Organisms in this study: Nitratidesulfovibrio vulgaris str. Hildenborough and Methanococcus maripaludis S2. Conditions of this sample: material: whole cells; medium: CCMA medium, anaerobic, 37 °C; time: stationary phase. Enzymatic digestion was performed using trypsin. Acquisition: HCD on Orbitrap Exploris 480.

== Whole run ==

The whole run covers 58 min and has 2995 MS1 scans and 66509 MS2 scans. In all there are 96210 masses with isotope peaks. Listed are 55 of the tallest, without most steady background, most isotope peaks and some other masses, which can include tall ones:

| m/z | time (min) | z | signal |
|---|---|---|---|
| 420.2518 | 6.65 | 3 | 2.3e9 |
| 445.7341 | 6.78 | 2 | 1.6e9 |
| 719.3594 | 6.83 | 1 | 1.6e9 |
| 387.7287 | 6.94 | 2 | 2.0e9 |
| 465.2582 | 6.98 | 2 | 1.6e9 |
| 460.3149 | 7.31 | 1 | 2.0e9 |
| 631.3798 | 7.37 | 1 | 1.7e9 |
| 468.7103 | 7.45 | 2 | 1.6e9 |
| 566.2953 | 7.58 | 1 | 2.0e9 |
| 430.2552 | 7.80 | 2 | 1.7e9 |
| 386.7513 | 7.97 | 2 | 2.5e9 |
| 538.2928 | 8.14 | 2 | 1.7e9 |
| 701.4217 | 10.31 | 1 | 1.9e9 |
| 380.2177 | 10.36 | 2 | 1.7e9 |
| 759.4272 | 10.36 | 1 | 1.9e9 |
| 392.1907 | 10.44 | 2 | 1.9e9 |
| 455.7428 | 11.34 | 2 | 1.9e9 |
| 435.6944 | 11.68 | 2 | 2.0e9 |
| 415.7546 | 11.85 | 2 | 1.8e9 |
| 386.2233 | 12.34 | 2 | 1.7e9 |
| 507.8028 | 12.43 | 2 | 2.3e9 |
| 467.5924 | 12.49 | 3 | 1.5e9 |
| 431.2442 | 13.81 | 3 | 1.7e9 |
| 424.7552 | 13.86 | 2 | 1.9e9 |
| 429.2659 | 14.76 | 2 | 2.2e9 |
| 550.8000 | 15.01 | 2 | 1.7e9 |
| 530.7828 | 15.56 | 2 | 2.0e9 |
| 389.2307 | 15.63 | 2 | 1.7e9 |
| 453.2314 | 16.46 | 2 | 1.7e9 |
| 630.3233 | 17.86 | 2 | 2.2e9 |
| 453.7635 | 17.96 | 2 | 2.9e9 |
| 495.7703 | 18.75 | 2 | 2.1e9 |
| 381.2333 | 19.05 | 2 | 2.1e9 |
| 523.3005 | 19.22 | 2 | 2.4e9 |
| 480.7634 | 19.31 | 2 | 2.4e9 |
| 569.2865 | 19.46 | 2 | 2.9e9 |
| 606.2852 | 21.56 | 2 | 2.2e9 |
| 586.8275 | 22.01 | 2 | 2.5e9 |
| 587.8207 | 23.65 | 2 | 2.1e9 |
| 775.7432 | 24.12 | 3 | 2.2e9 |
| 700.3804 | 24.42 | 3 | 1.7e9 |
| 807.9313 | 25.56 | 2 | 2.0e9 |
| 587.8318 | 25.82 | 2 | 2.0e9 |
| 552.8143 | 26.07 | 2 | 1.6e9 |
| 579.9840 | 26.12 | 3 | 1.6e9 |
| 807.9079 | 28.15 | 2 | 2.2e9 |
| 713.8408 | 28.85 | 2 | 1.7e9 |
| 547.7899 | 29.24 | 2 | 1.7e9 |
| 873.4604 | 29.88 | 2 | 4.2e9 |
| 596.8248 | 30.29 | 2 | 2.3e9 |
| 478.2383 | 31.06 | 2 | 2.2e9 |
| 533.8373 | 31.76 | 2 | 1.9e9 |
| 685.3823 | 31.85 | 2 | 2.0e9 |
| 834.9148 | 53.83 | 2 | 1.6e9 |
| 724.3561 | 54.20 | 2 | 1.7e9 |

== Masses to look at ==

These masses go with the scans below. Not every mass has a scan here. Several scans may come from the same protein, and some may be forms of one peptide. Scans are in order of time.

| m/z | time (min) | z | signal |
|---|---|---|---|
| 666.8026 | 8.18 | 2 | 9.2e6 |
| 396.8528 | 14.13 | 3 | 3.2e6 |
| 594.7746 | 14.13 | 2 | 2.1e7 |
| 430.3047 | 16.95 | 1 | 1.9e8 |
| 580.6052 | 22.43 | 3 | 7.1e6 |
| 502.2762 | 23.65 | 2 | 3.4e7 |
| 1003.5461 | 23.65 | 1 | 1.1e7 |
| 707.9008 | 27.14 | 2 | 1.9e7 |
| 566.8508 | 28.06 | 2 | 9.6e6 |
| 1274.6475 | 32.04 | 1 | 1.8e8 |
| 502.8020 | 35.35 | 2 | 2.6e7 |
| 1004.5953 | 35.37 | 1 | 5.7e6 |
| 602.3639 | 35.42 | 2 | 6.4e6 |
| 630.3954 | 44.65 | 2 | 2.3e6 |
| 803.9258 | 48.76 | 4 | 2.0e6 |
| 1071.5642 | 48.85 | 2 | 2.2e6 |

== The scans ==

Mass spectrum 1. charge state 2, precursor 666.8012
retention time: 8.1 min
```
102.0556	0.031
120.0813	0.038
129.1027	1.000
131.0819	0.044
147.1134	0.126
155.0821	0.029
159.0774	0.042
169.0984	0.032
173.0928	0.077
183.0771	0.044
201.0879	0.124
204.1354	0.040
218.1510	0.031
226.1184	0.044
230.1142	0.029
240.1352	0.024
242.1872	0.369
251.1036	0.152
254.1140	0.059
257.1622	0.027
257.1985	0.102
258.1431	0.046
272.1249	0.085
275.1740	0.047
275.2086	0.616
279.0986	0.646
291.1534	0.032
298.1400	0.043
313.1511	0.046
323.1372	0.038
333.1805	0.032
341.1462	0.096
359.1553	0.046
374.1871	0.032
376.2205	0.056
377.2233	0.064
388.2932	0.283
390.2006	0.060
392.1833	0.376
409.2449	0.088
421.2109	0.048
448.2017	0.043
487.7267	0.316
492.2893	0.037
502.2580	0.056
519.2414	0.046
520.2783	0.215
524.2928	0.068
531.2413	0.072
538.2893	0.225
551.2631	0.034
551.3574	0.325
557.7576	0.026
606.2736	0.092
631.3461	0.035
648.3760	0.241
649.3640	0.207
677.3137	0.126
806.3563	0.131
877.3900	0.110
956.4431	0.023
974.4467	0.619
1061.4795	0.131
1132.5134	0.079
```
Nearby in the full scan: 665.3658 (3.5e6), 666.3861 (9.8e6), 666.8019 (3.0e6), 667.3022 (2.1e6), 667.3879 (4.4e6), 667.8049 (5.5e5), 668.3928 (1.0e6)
What each peak is: y1 +K (147.1134) | y2 +G (204.1354) | y3 +E (333.1805) | y4 +G (390.2006) | y5 +E (519.2414) | y6 +S (606.2736) | y7 +A (677.3137) | y8 +E (806.3563) | y9 +A (877.3900) | y10 +P (974.4467) | y10++ (487.7267) | y11 +S (1061.4795) | y11++ (531.2413) | y12 +A (1132.5134) | b2 +EA (201.0879) | b3 +A (272.1249) | b4 +S (359.1553) | y1-H2O (129.1027) | y10-H2O (956.4431) | y12-H2O++ (557.7576) | b2-H2O (183.0771) | b3-H2O (254.1140) | b4-H2O (341.1462) | a1 (102.0556) | a2 (173.0928) | int(AAS) (230.1142) | int(PAE) (298.1400)
Putative peptide: EAASPAEASEGEGK
Match confidence: 99%
Runners-up: n/a
Source protein: RNA-binding protein KhpB (khpB, Q72D52, Nitratidesulfovibrio vulgaris)

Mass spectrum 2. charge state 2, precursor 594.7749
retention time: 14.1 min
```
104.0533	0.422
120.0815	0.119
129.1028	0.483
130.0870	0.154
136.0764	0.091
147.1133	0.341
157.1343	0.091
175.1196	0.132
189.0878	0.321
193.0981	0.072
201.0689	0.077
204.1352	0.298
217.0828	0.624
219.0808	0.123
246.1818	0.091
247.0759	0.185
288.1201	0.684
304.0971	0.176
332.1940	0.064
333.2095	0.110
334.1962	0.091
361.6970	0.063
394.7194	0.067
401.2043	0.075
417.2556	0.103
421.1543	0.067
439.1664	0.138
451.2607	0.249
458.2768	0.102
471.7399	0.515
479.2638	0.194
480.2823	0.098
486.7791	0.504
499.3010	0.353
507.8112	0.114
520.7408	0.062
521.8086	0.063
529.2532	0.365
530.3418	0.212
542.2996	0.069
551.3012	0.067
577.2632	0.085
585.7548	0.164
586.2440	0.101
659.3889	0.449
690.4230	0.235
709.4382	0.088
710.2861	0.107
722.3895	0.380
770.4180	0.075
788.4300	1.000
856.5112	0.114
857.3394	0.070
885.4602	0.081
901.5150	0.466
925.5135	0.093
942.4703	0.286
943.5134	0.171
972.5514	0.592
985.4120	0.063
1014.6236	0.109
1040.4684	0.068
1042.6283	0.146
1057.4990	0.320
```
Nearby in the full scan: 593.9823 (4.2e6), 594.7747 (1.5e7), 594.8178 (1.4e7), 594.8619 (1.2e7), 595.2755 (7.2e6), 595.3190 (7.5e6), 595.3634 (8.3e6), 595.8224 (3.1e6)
What each peak is: y1 +K (147.1133) | y2 +G (204.1352) | y3 +Q (332.1940) | y4 +F (479.2638) | y6 +KD (722.3895) | y6++ (361.6970) | y8 +GY (942.4703) | y8++ (471.7399) | y9 +D (1057.4990) | y9++ (529.2532) | b2 +MD (247.0759) | b3 +G (304.0971) | b6 +YKD (710.2861) | b8 +FQ (985.4120) | y1-H2O (129.1028) | y1-NH3 (130.0870) | y5-NH3 (577.2632) | y9-NH3 (1040.4684) | y9-NH3++ (520.7408) | a2 (219.0808) | imm. M (104.0533) | imm. F (120.0815) | imm. Y (136.0764)
Putative peptide: MDGYKDFQGK
Match confidence: 99%
Runners-up: n/a
Source protein: RNA-binding protein KhpB (khpB, Q72D52, Nitratidesulfovibrio vulgaris)
Probable second peptide in the scan: SEALEELNKR, 2+, precursor 594.82. Ions: y1 (175.1196) | b2 (217.0828) | b3 (288.1201) | b4 (401.2043) | y3 (417.2556) | y4 (530.3418) | y5 (659.3889) | y6 (788.4300) | y7 (901.5150) | y8 (972.5514)

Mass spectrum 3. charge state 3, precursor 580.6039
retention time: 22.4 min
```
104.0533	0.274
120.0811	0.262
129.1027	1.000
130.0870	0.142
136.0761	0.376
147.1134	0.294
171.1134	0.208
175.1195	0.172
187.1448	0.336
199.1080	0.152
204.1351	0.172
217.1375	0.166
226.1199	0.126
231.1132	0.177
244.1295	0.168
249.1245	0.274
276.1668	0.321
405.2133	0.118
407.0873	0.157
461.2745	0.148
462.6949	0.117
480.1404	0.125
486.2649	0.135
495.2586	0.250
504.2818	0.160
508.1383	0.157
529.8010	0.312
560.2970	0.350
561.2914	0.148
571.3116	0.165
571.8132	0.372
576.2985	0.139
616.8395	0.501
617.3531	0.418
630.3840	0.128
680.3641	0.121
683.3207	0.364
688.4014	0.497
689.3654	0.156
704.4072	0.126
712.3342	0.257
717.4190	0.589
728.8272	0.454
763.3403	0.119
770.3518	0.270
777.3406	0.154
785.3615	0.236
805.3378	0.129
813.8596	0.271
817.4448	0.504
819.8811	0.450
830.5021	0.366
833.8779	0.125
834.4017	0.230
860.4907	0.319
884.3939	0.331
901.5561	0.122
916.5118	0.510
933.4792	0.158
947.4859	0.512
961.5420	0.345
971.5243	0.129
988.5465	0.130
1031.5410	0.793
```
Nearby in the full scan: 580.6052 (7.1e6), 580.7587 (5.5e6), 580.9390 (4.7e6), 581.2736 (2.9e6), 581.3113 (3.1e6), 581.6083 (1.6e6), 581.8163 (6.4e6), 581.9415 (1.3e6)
What each peak is: nothing assigned
Putative peptide: no confident match

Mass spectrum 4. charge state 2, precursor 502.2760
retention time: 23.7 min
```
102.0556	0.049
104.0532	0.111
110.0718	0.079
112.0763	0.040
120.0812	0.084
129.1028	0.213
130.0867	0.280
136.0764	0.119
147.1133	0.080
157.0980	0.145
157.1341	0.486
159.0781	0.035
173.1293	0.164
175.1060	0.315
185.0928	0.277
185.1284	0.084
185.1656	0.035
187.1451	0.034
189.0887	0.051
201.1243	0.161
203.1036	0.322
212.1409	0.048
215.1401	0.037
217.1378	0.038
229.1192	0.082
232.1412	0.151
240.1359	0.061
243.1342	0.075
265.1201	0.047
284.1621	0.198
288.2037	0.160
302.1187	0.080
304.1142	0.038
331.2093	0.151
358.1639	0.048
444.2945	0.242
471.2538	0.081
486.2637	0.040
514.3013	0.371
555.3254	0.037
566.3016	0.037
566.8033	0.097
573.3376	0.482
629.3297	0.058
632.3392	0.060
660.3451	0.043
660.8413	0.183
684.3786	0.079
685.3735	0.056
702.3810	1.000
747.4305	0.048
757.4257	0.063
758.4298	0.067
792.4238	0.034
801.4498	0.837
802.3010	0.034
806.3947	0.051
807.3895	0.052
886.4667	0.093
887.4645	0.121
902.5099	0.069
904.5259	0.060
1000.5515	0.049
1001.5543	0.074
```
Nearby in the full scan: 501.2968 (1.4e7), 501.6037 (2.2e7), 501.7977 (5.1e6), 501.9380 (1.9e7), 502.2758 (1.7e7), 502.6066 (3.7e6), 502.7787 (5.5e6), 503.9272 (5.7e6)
What each peak is: y2 +GR (232.1412) | y3 +V (331.2093) | y4 +L (444.2945) | y5 +E (573.3376) | y6 +E (702.3810) | y7 +V (801.4498) | b2 +TT (203.1036) | y5-H2O (555.3254) | b2-H2O (185.0928) | b3-H2O (284.1621) | a2 (175.1060) | int(VG-CO) (129.1028) | int(VG) (157.0980) | int(TV-CO) (173.1293) | int(TV) (201.1243) | int(EL-CO) (215.1401) | int(VE) (229.1192) | int(EL) (243.1342) | int(VEE) (358.1639) | imm. E (102.0556)
Putative peptide: TTVEELVGR
Match confidence: 99%
Runners-up: n/a
Source protein: RNA-binding protein KhpB (khpB, Q72D52, Nitratidesulfovibrio vulgaris)
Probable second peptide in the scan: ALSTMLEKDPEIR, 3+, precursor 501.60. Ions: b2 (185.1284) | y2 (288.2037) | y4 (514.3013) | y5 (629.3297) | y6 (757.4257) | y7 (886.4667)

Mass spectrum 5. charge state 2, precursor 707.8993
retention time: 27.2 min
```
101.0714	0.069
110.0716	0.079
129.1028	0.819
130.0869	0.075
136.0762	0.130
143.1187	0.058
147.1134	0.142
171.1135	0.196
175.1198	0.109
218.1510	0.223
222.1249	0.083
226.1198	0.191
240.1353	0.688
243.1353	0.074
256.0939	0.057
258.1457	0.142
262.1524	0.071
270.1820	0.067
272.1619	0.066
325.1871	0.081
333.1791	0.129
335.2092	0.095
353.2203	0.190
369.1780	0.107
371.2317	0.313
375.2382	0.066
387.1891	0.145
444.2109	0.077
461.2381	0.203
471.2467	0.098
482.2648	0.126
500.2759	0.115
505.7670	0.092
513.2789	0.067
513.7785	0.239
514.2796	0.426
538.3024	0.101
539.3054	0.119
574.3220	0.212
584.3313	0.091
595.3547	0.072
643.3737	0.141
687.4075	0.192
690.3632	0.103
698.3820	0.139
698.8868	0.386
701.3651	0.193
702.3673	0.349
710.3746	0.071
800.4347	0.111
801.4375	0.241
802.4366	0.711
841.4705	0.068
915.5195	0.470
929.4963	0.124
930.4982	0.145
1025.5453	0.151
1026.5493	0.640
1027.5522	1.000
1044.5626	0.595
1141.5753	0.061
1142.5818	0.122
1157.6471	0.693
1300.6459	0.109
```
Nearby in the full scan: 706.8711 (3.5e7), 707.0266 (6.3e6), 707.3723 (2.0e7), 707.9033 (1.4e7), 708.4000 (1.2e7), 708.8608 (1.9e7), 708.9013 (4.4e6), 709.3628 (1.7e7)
What each peak is: y1 +K (147.1134) | y2 +A (218.1510) | y3 +D (333.1791) | y4 +Q (461.2381) | y5 +I (574.3220) | y6 +I (687.4075) | y7 +D (802.4366) | y8 +I (915.5195) | y9 +E (1044.5626) | y10 +L (1157.6471) | y11++ +K (643.3737) | b2 +EK (258.1457) | b3 +L (371.2317) | b4 +E (500.2759) | b7 +IDI (841.4705) | y1-H2O (129.1028) | y1-NH3 (130.0869) | y4-NH3 (444.2109) | y9-H2O (1026.5493) | y9-H2O++ (513.7785) | b2-H2O (240.1353) | b3-H2O (353.2203) | b4-H2O (482.2648) | b6-H2O (710.3746) | p-H2O++ (698.8868) | int(LE) (243.1353) | int(LEID) (471.2467) | imm. Q (101.0714)
Putative peptide: EKLEIDIIQDAK
Match confidence: 99%
Runners-up: n/a
Source protein: RNA-binding protein KhpB (khpB, Q72D52, Nitratidesulfovibrio vulgaris)
Probable second peptide in the scan: LGTDPQVYYLSR, 2+, precursor 706.37. Ions: b2 (171.1135) | y1 (175.1198) | y2 (262.1524) | b3 (272.1619) | y3 (375.2382) | b4 (387.1891) | y4 (538.3024) | y5 (701.3651) | y6 (800.4347) | y8 (1025.5453)

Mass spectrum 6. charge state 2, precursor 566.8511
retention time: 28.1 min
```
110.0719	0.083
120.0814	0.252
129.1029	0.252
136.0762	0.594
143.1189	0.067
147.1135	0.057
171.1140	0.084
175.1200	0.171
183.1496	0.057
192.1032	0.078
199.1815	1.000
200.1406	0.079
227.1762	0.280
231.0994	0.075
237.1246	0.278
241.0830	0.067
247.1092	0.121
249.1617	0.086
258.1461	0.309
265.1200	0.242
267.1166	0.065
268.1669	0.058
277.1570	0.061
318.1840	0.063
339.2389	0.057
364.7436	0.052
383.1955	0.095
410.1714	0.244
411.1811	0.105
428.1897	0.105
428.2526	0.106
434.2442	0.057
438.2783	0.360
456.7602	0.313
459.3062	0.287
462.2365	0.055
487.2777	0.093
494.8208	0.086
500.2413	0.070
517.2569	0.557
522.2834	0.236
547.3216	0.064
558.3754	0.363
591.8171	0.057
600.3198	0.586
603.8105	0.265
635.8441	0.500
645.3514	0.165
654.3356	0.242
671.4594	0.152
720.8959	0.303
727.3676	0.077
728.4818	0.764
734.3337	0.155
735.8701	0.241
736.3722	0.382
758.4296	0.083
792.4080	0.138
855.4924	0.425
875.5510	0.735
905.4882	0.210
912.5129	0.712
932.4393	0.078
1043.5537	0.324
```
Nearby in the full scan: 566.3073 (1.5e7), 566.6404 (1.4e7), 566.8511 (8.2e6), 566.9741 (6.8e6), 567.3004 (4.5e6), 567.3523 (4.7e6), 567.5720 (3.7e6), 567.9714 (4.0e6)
What each peak is: y1 +K (147.1135) | y4 +GVR (459.3062) | y5 +V (558.3754) | y6 +L (671.4594) | y7 +G (728.4818) | y7++ (364.7436) | y8 +F (875.5510) | y8++ (438.2783) | y9++ +I (494.8208) | b3 +SGI (258.1461) | b5 +FG (462.2365) | y1-H2O (129.1029) | a5 (434.2442) | int(GIF) (318.1840) | imm. F (120.0814)
Putative peptide: SGIFGLVGVRK
Match confidence: 99%
Runners-up: n/a
Source protein: RNA-binding protein KhpB (khpB, Q72D52, Nitratidesulfovibrio vulgaris)
Probable second peptide in the scan: IIYTYMGPLKPNMR, 3+, precursor 566.31. Ions: y1 (175.1200) | b2 (227.1762) | y4 (517.2569) | y5 (645.3514) | y7 (855.4924) | y8 (912.5129) | y9 (1043.5537)

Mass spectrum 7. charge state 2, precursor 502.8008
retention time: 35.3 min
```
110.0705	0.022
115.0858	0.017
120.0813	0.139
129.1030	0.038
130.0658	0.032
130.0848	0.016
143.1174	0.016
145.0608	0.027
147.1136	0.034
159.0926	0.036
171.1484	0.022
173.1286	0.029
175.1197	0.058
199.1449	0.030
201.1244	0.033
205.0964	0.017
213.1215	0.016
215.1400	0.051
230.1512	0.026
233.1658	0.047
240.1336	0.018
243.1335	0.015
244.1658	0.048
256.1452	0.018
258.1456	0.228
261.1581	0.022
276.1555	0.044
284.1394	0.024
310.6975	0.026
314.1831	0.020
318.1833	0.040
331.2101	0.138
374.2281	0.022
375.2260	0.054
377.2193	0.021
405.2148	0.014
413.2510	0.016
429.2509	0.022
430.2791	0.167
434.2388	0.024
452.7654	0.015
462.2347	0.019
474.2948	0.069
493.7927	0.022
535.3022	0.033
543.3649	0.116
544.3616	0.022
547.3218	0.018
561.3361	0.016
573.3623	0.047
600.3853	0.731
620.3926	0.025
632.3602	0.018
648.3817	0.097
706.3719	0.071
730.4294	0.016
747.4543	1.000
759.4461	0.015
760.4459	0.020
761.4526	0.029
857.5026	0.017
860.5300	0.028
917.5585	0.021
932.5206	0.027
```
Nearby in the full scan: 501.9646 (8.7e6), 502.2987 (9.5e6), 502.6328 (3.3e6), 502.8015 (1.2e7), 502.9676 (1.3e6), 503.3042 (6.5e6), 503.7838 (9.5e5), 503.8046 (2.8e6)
Against scan 6, this peptide measures about 128.10 Da lighter. The peaks in common include that scan's b3 and b5. Shifted by that mass: that scan's y4 to 331.2101 (y3 here), y5 to 430.2791 (y4 here), y6 to 543.3649 (y5 here), y7 to 600.3853 (y6 here), y8 to 747.4543 (y7 here).
What each peak is: y1 +R (175.1197) | y3 +GV (331.2101) | y4 +V (430.2791) | y5 +L (543.3649) | y6 +G (600.3853) | y7 +F (747.4543) | y7++ (374.2281) | y9 +GI (917.5585) | b2 +SG (145.0608) | b3 +I (258.1456) | b4 +F (405.2148) | b5 +G (462.2347) | y3-NH3 (314.1831) | y4-NH3 (413.2510) | y7-NH3 (730.4294) | b3-H2O (240.1336) | a3 (230.1512) | a4 (377.2193) | a5 (434.2388) | p-H2O++ (493.7927) | int(FG) (205.0964) | int(GIF) (318.1833) | imm. F (120.0813)
Putative peptide: SGIFGLVGVR
Match confidence: 99%
Runners-up: n/a
Source protein: RNA-binding protein KhpB (khpB, Q72D52, Nitratidesulfovibrio vulgaris)
Probable second peptide in the scan: LNLHGLPWVVVEK, 3+, precursor 501.97. Ions: y1 (147.1136) | y2 (276.1555) | y3 (375.2260) | y4 (474.2948) | b5 (535.3022) | y5 (573.3623) | b6 (648.3817) | y6 (759.4461)

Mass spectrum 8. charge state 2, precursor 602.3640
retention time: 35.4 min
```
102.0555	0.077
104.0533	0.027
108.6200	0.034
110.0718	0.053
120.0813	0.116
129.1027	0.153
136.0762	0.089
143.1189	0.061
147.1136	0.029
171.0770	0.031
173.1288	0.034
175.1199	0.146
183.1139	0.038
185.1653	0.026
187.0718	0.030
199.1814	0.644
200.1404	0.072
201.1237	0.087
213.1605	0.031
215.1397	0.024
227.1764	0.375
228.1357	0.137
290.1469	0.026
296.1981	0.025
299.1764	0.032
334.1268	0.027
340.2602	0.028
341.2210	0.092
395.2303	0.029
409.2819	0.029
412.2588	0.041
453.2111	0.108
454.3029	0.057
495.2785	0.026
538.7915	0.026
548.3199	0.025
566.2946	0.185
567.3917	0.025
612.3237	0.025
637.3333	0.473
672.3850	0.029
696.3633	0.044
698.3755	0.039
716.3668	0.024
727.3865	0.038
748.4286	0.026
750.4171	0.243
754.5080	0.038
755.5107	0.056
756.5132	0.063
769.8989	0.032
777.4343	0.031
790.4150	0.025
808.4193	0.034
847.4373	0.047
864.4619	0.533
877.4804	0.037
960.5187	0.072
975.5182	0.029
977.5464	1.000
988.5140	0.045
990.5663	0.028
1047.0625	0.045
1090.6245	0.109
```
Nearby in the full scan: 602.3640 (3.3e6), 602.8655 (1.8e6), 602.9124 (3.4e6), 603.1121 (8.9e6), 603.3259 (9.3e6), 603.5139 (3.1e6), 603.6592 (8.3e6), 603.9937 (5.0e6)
What each peak is: y1 +R (175.1199) | y2 +D (290.1469) | y3 +Y (453.2111) | y4 +L (566.2946) | y5 +A (637.3333) | y6 +L (750.4171) | y7 +N (864.4619) | y8 +L (977.5464) | y9 +I (1090.6245) | b2 +II (227.1764) | b3 +L (340.2602) | b4 +N (454.3029) | b5 +L (567.3917) | y7-NH3 (847.4373) | y8-NH3 (960.5187) | a2 (199.1814) | int(LN-CO) (200.1404) | int(LN) (228.1357) | int(ILN) (341.2210) | int(LNLA) (412.2588) | imm. Y (136.0762)
Putative peptide: IILNLALYDR
Match confidence: 99%
Runners-up: n/a
Source protein: Uncharacterized protein (DVU_3250, Q726B5, Nitratidesulfovibrio vulgaris)

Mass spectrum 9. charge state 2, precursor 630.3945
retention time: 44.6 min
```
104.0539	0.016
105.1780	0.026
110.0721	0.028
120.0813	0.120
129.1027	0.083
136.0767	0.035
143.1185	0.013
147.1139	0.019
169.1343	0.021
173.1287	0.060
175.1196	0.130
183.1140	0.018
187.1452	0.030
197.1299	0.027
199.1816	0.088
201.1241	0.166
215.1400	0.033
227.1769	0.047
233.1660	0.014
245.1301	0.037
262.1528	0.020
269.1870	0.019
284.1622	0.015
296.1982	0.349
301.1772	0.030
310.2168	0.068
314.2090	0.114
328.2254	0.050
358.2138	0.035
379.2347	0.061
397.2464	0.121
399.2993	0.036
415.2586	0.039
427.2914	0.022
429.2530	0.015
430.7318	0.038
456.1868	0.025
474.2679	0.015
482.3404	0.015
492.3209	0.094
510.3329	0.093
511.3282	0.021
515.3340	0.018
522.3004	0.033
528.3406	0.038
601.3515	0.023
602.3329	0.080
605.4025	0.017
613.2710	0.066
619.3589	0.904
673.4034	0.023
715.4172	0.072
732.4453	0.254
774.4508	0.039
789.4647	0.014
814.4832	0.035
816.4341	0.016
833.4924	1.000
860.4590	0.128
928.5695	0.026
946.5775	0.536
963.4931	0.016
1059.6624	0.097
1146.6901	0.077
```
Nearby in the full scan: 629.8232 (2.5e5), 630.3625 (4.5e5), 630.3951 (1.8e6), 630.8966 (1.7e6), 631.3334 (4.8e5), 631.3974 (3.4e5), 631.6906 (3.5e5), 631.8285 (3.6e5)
What each peak is: y1 +R (175.1196) | y2 +S (262.1528) | y4 +FI (522.3004) | y5 +P (619.3589) | y6 +I (732.4453) | y7 +T (833.4924) | y8 +I (946.5775) | y9 +I (1059.6624) | y10 +S (1146.6901) | b2 +LS (201.1241) | b3 +I (314.2090) | b4 +I (427.2914) | b5 +T (528.3406) | y3-NH3 (358.2138) | y5-H2O (601.3515) | y5-NH3 (602.3329) | y5-H2O++ (301.1772) | y6-NH3 (715.4172) | y8-H2O (928.5695) | b2-H2O (183.1140) | b3-H2O (296.1982) | b5-H2O (510.3329) | a2 (173.1287) | a4 (399.2993) | int(IT-CO) (187.1452) | int(IT-H2O) (197.1299) | int(II-CO) (199.1816) | int(IT) (215.1400) | int(II) (227.1769) | int(PF) (245.1301) | int(IIT) (328.2254) | int(SIIT) (415.2586) | imm. F (120.0813)
Putative peptide: LSIITIPFISR
Match confidence: 99%
Runners-up: n/a
Source protein: Uncharacterized protein (DVU_3250, Q726B5, Nitratidesulfovibrio vulgaris)

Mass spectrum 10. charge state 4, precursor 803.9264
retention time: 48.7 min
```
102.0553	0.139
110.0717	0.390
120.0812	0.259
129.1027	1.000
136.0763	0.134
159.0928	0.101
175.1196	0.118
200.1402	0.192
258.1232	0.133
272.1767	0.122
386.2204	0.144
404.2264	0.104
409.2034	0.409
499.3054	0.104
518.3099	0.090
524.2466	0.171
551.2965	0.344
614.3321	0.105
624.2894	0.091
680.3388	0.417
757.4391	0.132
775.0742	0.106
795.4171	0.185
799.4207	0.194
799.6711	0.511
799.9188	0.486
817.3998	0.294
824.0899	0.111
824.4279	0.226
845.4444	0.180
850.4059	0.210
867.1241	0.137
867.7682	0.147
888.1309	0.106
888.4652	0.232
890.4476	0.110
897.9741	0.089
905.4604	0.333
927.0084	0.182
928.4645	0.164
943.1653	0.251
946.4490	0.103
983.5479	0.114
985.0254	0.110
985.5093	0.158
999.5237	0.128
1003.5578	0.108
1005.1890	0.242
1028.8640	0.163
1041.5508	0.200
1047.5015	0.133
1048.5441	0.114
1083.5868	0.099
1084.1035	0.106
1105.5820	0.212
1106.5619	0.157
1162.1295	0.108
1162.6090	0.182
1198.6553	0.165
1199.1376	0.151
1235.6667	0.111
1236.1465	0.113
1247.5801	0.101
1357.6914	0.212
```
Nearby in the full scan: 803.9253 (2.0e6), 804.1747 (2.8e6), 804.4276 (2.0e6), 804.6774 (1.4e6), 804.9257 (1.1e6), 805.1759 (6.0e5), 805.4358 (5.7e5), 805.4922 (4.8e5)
What each peak is: y1 +R (175.1196) | y4 +AAS (404.2264) | y5 +F (551.2965) | y6 +E (680.3388) | y7 +H (817.3998) | y7++ (409.2034) | y8 +E (946.4490) | y9 +T (1047.5015) | y9++ (524.2466) | y11 +AE (1247.5801) | y11++ (624.2894) | y16++ (850.4059) | y17++ +R (928.4645) | y19++ +LL (1041.5508) | y20++ +Q (1105.5820) | y21++ +L (1162.1295) | y21+++ (775.0742) | y22++ +F (1235.6667) | y22+++ (824.0899) | y23+++ +E (867.1241) | y24++ +D (1357.6914) | y24+++ (905.4604) | y25+++ +L (943.1653) | y26+++ +W (1005.1890) | y27+++ +A (1028.8640) | b2 +KA (200.1402) | b3 +W (386.2204) | b4 +L (499.3054) | b5 +D (614.3321) | b7 +EF (890.4476) | b12++ (757.4391) | b16++ (927.0084) | b17++ +I (983.5479) | b19++ +AE (1083.5868) | b21++ +TE (1198.6553) | b21+++ (799.4207) | b23+++ +HE (888.1309) | b8-H2O (985.5093) | p-NH3++++ (799.6711) | int(AW) (258.1232) | imm. E (102.0553) | imm. H (110.0717) | imm. F (120.0812) | imm. W (159.0928) | p-NH3++++ M+1 (799.9188) | y22+++ M+1 (824.4279) | b23+++ M+1 (888.4652)
Putative peptide: KAWLDEFLQLLRPGQGIAETEHEFAASR
Match confidence: 99%
Runners-up: n/a
Source protein: Uncharacterized protein (DVU_3250, Q726B5, Nitratidesulfovibrio vulgaris)

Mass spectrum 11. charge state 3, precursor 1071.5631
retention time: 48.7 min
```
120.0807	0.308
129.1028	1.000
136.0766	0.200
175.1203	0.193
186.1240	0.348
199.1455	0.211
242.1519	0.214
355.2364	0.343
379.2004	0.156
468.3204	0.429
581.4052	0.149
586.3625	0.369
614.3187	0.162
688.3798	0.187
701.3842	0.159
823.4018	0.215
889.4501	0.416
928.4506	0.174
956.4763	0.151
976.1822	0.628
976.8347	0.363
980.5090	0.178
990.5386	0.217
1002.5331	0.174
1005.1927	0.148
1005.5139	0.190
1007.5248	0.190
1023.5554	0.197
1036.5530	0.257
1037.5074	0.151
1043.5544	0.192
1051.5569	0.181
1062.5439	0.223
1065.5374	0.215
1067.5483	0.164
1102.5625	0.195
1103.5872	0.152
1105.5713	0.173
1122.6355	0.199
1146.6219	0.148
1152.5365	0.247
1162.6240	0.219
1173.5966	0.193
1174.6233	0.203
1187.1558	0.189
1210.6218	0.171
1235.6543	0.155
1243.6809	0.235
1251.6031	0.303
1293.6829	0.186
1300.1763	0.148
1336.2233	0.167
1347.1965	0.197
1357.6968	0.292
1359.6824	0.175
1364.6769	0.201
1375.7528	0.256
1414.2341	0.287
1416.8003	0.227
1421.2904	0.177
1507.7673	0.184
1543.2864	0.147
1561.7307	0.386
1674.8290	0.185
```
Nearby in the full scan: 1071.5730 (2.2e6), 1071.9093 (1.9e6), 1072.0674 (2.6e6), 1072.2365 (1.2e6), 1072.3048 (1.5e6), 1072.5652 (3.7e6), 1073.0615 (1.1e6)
The same neutral mass as scan 10, at another charge and at about the same time. The peaks in common include scan 10's y1, y17++, y20++, y22++ and y24++.
What each peak is: y1 +R (175.1203) | y17++ (928.4506) | y20++ +QLL (1105.5713) | y22++ +FL (1235.6543) | y23++ +E (1300.1763) | y24++ +D (1357.6968) | y25++ +L (1414.2341) | b10-NH3++ (614.3187) | imm. F (120.0807)
Putative peptide: KAWLDEFLQLLRPGQGIAETEHEFAASR
Match confidence: 90%
Runners-up: n/a
Source protein: Uncharacterized protein (DVU_3250, Q726B5, Nitratidesulfovibrio vulgaris)
Probable second peptide in the scan: AAVILISDGEANVGMDPVTAAK, 2+, precursor 1071.57. Ions: b3 (242.1519) | b4 (355.2364) | b5 (468.3204) | b6 (581.4052) | y6 (586.3625) | y7 (701.3842) | y9 (889.4501) | y11 (1102.5625) | y12 (1173.5966) | y16 (1561.7307)

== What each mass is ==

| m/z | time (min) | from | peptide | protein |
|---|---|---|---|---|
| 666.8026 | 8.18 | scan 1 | EAASPAEASEGEGK | khpB |
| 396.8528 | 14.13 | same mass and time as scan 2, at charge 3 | MDGYKDFQGK | khpB |
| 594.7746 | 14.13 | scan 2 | MDGYKDFQGK | khpB |
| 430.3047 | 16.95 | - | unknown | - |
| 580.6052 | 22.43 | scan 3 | unknown | - |
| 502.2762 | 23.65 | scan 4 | TTVEELVGR | khpB |
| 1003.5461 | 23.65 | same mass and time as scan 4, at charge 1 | TTVEELVGR | khpB |
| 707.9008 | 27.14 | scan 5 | EKLEIDIIQDAK | khpB |
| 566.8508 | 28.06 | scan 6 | SGIFGLVGVRK | khpB |
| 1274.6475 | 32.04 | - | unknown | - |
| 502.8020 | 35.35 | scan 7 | SGIFGLVGVR | khpB |
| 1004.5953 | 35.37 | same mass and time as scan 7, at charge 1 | SGIFGLVGVR | khpB |
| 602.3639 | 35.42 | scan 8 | IILNLALYDR | Uncharacterized protein (Q726B5) |
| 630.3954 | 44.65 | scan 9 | LSIITIPFISR | Uncharacterized protein (Q726B5) |
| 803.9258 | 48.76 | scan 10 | KAWLDEFLQLLRPGQGIAETEHEFAASR | Uncharacterized protein (Q726B5) |
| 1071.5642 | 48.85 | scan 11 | KAWLDEFLQLLRPGQGIAETEHEFAASR | Uncharacterized protein (Q726B5) |

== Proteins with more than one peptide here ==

- Scans 1, 2, 4, 5, 6 and 7: 6 peptides of RNA-binding protein KhpB (khpB, Q72D52, Nitratidesulfovibrio vulgaris). These scans cover residues 1-10, 28-50, 62-70 and 73-86 of its 430 residues.
- Scans 8, 9, 10 and 11: 3 peptides of Uncharacterized protein (DVU_3250, Q726B5, Nitratidesulfovibrio vulgaris). These scans cover residues 63-72 and 95-133 of its 233 residues.